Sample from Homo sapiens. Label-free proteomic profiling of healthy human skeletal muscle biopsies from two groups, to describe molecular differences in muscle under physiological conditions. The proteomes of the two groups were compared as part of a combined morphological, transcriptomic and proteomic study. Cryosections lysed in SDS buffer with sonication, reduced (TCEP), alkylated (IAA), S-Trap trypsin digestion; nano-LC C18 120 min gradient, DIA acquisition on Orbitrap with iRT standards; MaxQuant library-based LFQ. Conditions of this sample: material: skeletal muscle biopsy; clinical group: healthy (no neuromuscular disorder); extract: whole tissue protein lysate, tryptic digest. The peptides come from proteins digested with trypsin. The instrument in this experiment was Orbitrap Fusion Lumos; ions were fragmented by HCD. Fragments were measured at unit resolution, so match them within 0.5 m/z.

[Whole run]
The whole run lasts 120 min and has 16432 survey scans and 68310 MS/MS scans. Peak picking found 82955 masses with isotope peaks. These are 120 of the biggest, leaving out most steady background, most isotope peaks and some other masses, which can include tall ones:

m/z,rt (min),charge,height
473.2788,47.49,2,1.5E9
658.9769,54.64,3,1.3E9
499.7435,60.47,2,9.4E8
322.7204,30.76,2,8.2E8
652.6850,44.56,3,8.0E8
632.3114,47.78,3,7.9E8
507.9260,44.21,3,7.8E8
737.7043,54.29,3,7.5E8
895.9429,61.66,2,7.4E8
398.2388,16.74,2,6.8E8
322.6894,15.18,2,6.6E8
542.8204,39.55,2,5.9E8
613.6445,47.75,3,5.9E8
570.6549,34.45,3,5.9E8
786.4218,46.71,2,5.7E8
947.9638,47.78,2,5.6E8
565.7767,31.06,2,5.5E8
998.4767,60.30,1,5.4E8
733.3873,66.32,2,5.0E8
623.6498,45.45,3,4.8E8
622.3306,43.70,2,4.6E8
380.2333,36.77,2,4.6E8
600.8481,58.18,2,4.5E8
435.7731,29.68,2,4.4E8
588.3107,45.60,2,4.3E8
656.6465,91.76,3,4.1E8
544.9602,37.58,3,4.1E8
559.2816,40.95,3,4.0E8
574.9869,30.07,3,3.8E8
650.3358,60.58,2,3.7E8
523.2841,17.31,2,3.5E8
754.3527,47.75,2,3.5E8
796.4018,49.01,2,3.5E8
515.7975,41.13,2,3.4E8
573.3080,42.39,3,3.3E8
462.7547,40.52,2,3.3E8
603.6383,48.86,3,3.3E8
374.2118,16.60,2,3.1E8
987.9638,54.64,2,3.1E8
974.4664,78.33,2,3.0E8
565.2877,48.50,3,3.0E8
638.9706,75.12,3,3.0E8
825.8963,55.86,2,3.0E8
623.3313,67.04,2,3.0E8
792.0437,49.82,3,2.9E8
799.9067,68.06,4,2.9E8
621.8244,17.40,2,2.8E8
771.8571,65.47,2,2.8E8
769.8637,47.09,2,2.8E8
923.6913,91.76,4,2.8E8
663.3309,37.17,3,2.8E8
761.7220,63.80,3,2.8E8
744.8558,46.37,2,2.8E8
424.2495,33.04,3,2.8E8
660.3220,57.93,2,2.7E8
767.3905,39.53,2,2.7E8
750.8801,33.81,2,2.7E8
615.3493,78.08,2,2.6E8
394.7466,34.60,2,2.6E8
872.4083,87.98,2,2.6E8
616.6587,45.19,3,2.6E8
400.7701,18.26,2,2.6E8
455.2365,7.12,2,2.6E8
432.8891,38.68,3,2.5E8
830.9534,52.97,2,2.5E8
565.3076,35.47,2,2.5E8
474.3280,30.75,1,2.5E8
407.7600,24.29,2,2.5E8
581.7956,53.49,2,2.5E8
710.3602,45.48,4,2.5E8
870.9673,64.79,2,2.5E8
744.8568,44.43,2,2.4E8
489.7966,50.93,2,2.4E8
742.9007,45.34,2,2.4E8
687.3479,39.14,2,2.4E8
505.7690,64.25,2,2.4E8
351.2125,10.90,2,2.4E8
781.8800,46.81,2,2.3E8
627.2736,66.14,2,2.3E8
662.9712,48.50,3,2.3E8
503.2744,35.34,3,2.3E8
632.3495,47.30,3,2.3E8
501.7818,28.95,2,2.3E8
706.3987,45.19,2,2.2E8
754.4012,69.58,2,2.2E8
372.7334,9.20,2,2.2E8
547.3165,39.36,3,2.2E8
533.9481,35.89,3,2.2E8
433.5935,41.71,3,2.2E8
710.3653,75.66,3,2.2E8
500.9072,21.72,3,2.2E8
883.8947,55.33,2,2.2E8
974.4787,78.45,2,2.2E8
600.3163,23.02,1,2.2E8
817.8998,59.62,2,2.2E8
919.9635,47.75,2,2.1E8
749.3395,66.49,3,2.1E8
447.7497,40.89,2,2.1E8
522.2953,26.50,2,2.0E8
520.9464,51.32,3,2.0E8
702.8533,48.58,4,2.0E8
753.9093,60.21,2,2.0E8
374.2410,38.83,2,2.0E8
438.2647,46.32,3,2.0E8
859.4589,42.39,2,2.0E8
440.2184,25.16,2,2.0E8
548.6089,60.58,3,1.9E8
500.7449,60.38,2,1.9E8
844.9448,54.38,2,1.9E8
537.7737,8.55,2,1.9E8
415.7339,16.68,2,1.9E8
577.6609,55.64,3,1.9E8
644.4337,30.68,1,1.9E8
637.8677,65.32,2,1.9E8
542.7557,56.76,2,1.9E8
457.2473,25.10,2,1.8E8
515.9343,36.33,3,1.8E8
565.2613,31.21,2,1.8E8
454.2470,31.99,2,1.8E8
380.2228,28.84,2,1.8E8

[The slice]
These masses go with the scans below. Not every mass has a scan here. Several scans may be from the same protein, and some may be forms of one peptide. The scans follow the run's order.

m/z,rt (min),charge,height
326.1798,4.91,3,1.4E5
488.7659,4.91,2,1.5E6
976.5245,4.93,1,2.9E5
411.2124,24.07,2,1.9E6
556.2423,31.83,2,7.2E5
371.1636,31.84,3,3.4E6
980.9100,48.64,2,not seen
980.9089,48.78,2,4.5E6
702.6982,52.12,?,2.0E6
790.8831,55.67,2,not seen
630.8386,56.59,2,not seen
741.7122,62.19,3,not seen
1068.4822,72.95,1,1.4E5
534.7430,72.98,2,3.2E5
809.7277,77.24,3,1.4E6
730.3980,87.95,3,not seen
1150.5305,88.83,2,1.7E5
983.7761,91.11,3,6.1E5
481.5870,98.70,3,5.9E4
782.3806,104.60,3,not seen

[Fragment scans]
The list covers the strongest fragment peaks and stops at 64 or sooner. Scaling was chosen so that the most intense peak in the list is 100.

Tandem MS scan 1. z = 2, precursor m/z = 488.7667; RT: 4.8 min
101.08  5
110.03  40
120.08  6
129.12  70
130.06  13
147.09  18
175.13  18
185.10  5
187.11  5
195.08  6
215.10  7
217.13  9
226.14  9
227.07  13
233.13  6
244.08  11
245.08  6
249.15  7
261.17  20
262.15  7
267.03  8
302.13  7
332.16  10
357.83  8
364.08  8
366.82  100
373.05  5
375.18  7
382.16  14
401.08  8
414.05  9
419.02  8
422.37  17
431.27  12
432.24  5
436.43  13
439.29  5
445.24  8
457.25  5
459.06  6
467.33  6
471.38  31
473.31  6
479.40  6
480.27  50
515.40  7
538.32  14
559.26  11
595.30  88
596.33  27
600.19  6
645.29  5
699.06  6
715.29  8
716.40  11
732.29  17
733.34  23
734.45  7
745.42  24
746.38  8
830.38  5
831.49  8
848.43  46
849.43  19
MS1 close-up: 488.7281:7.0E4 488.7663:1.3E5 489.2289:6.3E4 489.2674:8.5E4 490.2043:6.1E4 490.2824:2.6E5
ID: KCSVNLANK
Confidence: good
Peak annotations:
129.12  y1-H2O
848.43  y8
745.42  y7
261.17  y2
849.43  y8 13C
147.09  y1
244.08  y2-NH3
559.26  y5
716.40  b7
332.16  y3
746.38  y7 13C
831.49  y8-NH3
445.24  y4
215.10  b2-NH3
302.13  b3-NH3
645.29  b6
101.08  a1

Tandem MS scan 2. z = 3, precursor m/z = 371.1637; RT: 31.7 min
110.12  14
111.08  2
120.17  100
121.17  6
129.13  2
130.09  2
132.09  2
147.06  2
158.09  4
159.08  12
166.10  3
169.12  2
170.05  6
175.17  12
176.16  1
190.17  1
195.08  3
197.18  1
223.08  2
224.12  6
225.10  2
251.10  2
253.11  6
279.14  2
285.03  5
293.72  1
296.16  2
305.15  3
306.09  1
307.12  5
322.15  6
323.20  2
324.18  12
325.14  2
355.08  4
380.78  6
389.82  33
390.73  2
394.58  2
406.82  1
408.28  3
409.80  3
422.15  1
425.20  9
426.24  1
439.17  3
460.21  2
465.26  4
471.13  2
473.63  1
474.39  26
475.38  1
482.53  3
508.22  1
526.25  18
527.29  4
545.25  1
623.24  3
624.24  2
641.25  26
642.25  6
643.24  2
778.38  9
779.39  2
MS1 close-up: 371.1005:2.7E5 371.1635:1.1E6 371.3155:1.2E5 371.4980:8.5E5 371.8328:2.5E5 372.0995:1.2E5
ID: FWHDTCFR
Confidence: good
Peak annotations:
120.17  F immonium
389.82  y6++
641.25  y5
526.25  y4
110.12  H immonium
159.08  W immonium
175.17  y1
425.20  y3
778.38  y6
322.15  y2
642.25  y5 13C
527.29  y4 13C
158.09  y1-NH3
305.15  y2-NH3
623.24  y5-H2O
779.39  y6 13C
426.24  y3 13C

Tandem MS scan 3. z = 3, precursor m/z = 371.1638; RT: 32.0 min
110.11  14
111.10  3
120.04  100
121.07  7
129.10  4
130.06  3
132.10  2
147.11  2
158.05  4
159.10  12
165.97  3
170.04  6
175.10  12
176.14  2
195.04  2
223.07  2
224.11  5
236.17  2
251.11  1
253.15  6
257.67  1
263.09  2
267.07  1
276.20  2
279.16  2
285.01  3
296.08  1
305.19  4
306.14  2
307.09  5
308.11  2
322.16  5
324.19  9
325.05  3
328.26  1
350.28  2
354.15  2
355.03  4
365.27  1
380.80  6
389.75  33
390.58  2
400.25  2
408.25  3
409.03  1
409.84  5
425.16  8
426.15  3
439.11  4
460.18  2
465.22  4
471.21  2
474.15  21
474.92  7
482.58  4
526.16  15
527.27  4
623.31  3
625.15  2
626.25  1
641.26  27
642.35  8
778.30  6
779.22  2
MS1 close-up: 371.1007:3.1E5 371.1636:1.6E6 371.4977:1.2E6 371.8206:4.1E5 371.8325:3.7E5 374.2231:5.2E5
Same precursor as scan 2 and at about the same time. The peaks in common include scan 2's y1, y2, y3, y4, y5, y6 and y6++.
ID: FWHDTCFR
Confidence: good
Peak annotations:
120.04  F immonium
389.75  y6++
641.26  y5
474.15  y7-NH3++ or y7-H2O++
526.16  y4
110.11  H immonium
175.10  y1
159.10  W immonium
425.16  y3
642.35  y5 13C
778.30  y6
322.16  y2
158.05  y1-NH3
527.27  y4 13C
426.15  y3 13C
471.21  b3
779.22  y6 13C

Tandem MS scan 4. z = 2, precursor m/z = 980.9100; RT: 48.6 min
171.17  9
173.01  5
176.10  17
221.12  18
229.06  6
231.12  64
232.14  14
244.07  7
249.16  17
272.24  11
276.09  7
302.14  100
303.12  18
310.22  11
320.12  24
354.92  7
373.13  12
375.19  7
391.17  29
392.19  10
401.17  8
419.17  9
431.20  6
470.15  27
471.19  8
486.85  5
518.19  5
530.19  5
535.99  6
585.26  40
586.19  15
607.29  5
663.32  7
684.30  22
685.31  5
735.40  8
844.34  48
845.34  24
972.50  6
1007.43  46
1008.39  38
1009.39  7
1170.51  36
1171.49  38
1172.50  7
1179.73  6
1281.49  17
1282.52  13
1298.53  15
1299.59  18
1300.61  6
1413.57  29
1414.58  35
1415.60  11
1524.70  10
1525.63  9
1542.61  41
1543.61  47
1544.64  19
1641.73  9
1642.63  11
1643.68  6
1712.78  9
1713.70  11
ID: FTAVEDQYYCVDCYKN
Confidence: good
Peak annotations:
302.14  b3-H2O
231.12  b2-H2O
844.34  y7
1543.61  y12 13C
1007.43  y8
1542.61  y12
1170.51  y9
391.17  a4
1413.57  y11
320.12  b3
845.34  y7 13C
221.12  a2
1281.49  y10-NH3
249.16  b2
1298.53  y10
1282.52  y10-NH3 13C
1713.70  y14 13C
1642.63  y13 13C
419.17  b4
1641.73  y13
1712.78  y14
401.17  b4-H2O
663.32  b6
244.07  y2-NH3
530.19  b5-H2O

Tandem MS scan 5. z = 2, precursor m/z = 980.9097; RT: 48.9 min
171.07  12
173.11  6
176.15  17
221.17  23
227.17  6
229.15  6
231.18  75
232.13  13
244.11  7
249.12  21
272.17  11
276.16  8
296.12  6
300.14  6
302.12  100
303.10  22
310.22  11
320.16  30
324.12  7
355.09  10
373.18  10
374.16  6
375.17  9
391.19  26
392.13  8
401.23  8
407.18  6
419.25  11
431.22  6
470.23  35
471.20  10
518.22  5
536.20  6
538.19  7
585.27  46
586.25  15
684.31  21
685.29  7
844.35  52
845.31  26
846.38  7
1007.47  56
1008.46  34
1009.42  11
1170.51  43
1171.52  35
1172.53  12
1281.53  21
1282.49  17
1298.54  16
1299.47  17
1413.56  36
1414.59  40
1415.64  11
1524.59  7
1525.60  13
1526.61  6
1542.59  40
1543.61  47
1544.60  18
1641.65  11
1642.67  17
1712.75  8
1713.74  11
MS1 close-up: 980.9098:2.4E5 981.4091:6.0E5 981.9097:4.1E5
The same precursor as scan 4 and at about the same time. Recurring here: that scan's y7, y8, y9, y10, y11, y12, y13 and y14.
ID: FTAVEDQYYCVDCYKN
Confidence: good
Peak annotations:
302.12  b3-H2O
231.18  b2-H2O
1007.47  y8
844.35  y7
1543.61  y12 13C
1170.51  y9
1414.59  y11 13C
1542.59  y12
1413.56  y11
1171.52  y9 13C
1008.46  y8 13C
320.16  b3
845.31  y7 13C
391.19  a4
221.17  a2
249.12  b2
1281.53  y10-NH3
1282.49  y10-NH3 13C
1298.54  y10
1525.60  y12-NH3
1641.65  y13
419.25  b4
401.23  b4-H2O
1712.75  y14
244.11  y2-NH3
1524.59  y12-H2O
1526.61  y12-NH3 13C
407.18  y3-NH3

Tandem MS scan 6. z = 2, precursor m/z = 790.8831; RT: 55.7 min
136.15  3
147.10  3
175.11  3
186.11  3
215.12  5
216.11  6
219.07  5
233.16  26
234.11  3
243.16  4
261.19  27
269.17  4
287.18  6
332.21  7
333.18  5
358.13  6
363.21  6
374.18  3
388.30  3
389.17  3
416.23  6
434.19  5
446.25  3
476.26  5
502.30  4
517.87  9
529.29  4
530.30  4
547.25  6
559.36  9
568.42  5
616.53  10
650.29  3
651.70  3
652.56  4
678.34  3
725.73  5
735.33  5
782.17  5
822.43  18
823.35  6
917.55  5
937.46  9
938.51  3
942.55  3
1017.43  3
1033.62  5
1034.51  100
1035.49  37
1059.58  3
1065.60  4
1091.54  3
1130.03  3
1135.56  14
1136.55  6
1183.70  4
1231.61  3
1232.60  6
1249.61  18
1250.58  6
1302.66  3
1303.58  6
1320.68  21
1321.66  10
ID: IFANTPDSGCVLGMR
Confidence: good
Peak annotations:
1034.51  y10
1035.49  y10 13C
261.19  b2
233.16  a2
1320.68  y13
822.43  y8
1249.61  y12
1135.56  y11
1321.66  y13 13C
616.53  y12-H2O++ or a6
559.36  y11-H2O++
517.87  y10++
937.46  y9
332.21  b3
363.21  y3
1250.58  y12 13C
547.25  b5
1136.55  y11 13C
1303.58  y13-NH3
823.35  y8 13C
1232.60  y12-NH3
735.33  y7
476.26  y4
568.42  y11++
529.29  b5-H2O
243.16  b2-H2O
446.25  b4
1017.43  y10-NH3
175.11  y1
1231.61  y12-H2O
938.51  y9 13C
1302.66  y13-H2O
678.34  y6

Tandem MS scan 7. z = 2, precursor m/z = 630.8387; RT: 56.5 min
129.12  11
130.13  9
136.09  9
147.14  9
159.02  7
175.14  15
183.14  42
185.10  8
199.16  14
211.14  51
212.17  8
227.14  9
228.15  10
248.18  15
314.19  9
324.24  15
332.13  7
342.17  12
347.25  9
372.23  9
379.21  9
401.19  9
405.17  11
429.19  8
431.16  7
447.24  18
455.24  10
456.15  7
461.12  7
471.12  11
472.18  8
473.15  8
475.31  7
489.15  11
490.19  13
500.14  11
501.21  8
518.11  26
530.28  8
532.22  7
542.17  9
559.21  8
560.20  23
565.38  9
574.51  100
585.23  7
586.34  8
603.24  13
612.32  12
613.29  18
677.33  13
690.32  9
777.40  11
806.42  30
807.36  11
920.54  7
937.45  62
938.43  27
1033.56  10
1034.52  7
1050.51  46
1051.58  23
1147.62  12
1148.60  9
ID: LPLMECVQVTK
Confidence: good
Peak annotations:
574.51  y10++ or y5
937.45  y8
211.14  b2
1050.51  y9
183.14  a2
806.42  y7
938.43  y8 13C
1051.58  y9 13C
248.18  y2
324.24  b3
677.33  y6
1147.62  y10
129.12  y1-H2O
807.36  y7 13C
455.24  b4
1033.56  y9-NH3
347.25  y3
147.14  y1
1148.60  y10 13C
920.54  y8-NH3
475.31  y4
1034.52  y9-NH3 13C

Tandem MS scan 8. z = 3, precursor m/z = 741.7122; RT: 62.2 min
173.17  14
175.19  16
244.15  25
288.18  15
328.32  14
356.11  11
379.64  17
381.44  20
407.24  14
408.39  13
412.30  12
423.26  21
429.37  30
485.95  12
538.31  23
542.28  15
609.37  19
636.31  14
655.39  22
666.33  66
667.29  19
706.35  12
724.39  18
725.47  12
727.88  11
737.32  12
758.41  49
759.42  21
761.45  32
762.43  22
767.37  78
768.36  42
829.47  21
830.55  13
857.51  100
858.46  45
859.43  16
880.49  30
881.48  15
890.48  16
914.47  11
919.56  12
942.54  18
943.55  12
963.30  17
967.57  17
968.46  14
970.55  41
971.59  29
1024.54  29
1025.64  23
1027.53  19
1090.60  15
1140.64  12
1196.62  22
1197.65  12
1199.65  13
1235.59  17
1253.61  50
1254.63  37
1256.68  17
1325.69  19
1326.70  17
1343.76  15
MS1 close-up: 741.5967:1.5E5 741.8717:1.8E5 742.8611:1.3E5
ID: RGITNLCVIGGDGSLTGADTFR
Confidence: good
Peak annotations:
857.51  b8
767.37  y7
666.33  y6
1253.61  y13
758.41  b7
858.46  b8 13C
768.36  y7 13C
970.55  b9
1254.63  y13 13C
880.49  y8
429.37  b8++
1024.54  y10
971.59  b9 13C
1025.64  y10 13C
538.31  y4
1196.62  y12
655.39  b6
829.47  a8
759.42  b7 13C
423.26  y3
1027.53  b10
667.29  y6 13C
609.37  y5
1325.69  b14-H2O
724.39  y15-H2O++
942.54  a9 or b20-H2O++
1326.70  b14-H2O 13C
967.57  y9
1256.68  b13
1235.59  y13-H2O
379.64  b7++
175.19  y1
881.48  y8 13C
1343.76  b14
542.28  b5
328.32  b6++
968.46  y9 13C
1199.65  b12
1197.65  y12 13C
485.95  b9++

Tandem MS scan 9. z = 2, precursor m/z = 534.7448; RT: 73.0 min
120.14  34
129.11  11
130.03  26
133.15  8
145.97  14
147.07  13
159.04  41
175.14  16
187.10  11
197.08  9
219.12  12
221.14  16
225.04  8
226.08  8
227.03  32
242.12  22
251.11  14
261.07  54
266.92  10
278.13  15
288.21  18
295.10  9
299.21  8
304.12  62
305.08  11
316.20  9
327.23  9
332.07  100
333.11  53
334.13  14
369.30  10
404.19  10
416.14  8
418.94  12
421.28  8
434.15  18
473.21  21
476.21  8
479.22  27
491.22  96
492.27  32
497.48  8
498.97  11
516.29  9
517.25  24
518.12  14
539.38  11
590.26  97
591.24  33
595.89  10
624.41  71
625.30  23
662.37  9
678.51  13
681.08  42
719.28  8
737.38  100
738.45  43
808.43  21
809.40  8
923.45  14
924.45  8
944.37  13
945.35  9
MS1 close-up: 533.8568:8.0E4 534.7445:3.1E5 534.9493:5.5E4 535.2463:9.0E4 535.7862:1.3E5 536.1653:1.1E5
ID: [+42.0106]-CDAFVGTWK
Confidence: good
Peak annotations:
332.07  b3
737.38  y6
590.26  y5
491.22  y4
304.12  a3
261.07  b2
738.45  y6 13C
159.04  W immonium
120.14  F immonium
591.24  y5 13C
492.27  y4 13C
479.22  b4
130.03  y1-NH3
473.21  y4-H2O
808.43  y7
434.15  y3
145.97  b1
923.45  y8
147.07  y1
129.11  y1-H2O
369.30  y6++
924.45  y8 13C
809.40  y7 13C
416.14  y3-H2O

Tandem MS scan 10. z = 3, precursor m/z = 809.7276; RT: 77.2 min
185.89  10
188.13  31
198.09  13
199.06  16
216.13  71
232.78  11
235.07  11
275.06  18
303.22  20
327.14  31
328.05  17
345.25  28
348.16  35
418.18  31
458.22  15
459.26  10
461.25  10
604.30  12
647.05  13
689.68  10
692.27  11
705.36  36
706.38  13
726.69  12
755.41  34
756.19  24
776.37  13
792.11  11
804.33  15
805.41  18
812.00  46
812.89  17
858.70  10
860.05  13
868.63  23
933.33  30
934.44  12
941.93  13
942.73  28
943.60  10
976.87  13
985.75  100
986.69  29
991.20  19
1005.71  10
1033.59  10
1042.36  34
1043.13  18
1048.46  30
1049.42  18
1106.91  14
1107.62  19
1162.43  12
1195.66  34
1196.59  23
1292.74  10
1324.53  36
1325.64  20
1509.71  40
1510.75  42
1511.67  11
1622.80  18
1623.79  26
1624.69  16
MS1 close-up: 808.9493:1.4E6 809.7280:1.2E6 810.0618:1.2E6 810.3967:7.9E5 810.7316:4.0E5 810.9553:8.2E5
ID: NTEISFILGQEFDEVTADDRK
Confidence: firm
Peak annotations:
985.75  y17++
216.13  b2
812.00  y14++
1510.75  y13 13C
1509.71  y13
1324.53  y11
705.36  y6
755.41  y13++
1042.36  y18++
1195.66  y10
327.14  b3-H2O
418.18  y3
188.13  a2
1048.46  y9
345.25  b3
1623.79  b14
868.63  y15++
1196.59  y10 13C
303.22  y2
1325.64  y11 13C
805.41  b7
1622.80  y14
1049.42  y9 13C
199.06  b2-NH3
1624.69  b14 13C
458.22  b4
1106.91  y19++
706.38  y6 13C
941.93  y16++
198.09  b2-H2O
604.30  y5
726.69  y12++
692.27  b6
1005.71  b18++

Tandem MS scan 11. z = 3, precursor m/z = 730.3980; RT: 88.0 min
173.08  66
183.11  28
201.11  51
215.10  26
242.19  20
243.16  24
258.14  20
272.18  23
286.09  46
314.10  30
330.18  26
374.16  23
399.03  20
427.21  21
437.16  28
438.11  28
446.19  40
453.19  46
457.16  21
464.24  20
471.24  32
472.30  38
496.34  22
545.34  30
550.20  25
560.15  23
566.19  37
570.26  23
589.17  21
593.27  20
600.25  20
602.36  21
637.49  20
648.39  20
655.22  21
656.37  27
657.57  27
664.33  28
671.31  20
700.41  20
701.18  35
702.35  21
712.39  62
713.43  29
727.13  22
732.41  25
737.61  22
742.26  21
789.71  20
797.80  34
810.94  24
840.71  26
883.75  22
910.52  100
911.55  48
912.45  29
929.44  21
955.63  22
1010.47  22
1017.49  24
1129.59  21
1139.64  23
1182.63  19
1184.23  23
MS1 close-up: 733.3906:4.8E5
ID: AAVETLGVPCFLGGMARGLLGR as its M+1 isotope
Confidence: speculative
Peak annotations:
173.08  y3++
472.30  b5
215.10  y2-NH3
671.31  y6
258.14  y5++
242.19  b3

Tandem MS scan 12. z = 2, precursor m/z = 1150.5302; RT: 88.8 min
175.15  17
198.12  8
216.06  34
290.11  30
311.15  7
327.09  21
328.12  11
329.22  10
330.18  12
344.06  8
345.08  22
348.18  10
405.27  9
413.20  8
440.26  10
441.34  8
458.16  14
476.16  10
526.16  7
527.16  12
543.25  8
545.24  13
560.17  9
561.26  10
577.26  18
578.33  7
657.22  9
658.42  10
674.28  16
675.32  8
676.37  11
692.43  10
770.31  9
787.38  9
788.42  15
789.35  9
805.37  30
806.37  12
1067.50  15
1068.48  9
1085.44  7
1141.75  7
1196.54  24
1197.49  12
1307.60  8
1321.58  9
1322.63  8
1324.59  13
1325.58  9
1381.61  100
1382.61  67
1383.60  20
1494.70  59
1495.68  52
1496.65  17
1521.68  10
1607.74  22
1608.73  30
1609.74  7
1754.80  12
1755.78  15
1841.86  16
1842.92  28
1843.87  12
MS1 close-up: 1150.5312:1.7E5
ID: no peptide assigned

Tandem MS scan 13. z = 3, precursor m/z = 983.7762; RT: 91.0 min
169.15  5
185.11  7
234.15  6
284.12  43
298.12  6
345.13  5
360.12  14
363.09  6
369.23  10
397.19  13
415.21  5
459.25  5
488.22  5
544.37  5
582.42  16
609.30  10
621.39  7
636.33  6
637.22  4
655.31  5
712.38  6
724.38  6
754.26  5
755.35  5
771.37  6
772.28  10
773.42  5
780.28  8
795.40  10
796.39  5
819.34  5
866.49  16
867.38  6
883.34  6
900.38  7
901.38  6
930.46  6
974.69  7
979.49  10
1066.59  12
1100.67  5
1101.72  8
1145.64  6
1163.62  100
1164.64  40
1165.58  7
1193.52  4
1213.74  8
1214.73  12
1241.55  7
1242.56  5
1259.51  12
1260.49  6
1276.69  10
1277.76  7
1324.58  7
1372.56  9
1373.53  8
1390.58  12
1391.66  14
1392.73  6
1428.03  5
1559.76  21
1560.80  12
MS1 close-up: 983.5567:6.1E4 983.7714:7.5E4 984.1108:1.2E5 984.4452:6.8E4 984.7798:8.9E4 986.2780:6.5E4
ID: SHC[+31.9898]IAEVENDEMPADLPSLAADFVESK
Confidence: tentative
Peak annotations:
1163.62  y11
1164.64  y11 13C
1559.76  y15
582.42  y11++
866.49  y8
1391.66  y13
360.12  b3
1390.58  b12
1560.80  y15 13C
1259.51  b11
1066.59  y10
979.49  y9
772.28  b7
1276.69  y12
609.30  y5
795.40  y7
1372.56  b12-H2O
780.28  b14++ or y15++
1241.55  b11-H2O
1277.76  y12 13C
883.34  b8-H2O
234.15  y2
1145.64  y11-H2O
1392.73  y13 13C
724.38  y6
1260.49  b11 13C
867.38  y8 13C
773.42  b7 13C
754.26  b7-H2O
544.37  b5
655.31  b6-H2O
345.13  y3-H2O
796.39  y7 13C

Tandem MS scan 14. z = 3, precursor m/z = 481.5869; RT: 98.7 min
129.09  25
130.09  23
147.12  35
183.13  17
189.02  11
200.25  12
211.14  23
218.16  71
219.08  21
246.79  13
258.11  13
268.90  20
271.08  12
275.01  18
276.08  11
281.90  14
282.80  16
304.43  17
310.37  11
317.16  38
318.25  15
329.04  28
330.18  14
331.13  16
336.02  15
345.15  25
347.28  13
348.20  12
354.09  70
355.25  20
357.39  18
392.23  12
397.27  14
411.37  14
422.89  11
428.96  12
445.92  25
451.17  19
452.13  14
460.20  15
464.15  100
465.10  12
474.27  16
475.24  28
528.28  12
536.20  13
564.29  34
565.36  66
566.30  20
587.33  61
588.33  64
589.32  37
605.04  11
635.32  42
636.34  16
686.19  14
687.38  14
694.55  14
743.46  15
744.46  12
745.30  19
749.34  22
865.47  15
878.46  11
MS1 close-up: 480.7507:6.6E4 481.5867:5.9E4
ID: CLHPLANETFVAK
Confidence: good
Peak annotations:
464.15  y4
218.16  y2
354.09  b3
565.36  y5
635.32  b6
317.16  y3
147.12  y1
564.29  b5
129.09  y1-H2O
749.34  b7
355.25  b3 13C
566.30  y5 13C
451.17  b4
282.80  b5++
636.34  b6 13C
465.10  y4 13C
878.46  b8

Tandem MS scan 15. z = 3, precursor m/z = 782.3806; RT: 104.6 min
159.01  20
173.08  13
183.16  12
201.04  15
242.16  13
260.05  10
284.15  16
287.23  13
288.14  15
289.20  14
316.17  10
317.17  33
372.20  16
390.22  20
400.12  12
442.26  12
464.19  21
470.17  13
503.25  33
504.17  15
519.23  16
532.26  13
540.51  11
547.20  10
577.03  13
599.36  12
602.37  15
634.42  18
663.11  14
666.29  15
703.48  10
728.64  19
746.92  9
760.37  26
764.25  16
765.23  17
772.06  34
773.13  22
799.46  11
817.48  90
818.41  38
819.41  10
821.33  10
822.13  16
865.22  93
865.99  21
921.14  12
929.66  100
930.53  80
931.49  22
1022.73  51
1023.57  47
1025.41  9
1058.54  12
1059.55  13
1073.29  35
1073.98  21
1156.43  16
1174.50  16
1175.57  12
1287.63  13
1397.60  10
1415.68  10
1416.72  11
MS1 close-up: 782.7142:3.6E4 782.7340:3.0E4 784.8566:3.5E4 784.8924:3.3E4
ID: no reliable match

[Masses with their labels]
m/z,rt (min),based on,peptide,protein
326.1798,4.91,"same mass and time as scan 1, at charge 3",KCSVNLANK,FHL1 (or a close relative)
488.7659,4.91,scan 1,KCSVNLANK,FHL1 (or a close relative)
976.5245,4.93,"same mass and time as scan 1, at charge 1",KCSVNLANK,FHL1 (or a close relative)
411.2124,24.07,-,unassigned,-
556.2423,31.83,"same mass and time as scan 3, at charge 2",FWHDTCFR,FHL1 (or a close relative)
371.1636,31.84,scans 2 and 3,FWHDTCFR,FHL1 (or a close relative)
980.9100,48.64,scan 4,FTAVEDQYYCVDCYKN,FHL1 (or a close relative)
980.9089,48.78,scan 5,FTAVEDQYYCVDCYKN,FHL1 (or a close relative)
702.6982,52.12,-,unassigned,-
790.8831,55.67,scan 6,IFANTPDSGCVLGMR,PFKM
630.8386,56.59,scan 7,LPLMECVQVTK,PFKM
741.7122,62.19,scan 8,RGITNLCVIGGDGSLTGADTFR,PFKM
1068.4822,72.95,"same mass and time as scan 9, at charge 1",[+42.0106]-CDAFVGTWK,FABP4
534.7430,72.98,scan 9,[+42.0106]-CDAFVGTWK,FABP4
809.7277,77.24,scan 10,NTEISFILGQEFDEVTADDRK,FABP4
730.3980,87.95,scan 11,AAVETLGVPCFLGGMARGLLGR as its M+1 isotope (only a guess),"ILVBL, if the peptide is right"
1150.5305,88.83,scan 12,unassigned,-
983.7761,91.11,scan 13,SHC[+31.9898]IAEVENDEMPADLPSLAADFVESK (only a guess),"ALB, if the peptide is right"
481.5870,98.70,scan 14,CLHPLANETFVAK,FHL1 (or a close relative)
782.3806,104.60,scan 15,unassigned,-

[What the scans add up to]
- Scans 1, 2, 3, 4, 5 and 14: 4 peptides of Isoform 1 of Four and a half LIM domains protein 1 (FHL1, Q13642-1). These scans cover residues 60-67, 71-83, 200-215 and 254-262 of its 280 residues. Each could also come from a close relative.
- Scans 6, 7 and 8: 3 peptides of ATP-dependent 6-phosphofructokinase, muscle type (PFKM, P08237). These scans cover residues 108-129, 346-356 and 700-714 of its 780 residues.
- Scans 9 and 10: 2 peptides of Fatty acid-binding protein, adipocyte (FABP4, P15090). These scans cover residues 2-10 and 60-80 of its 132 residues.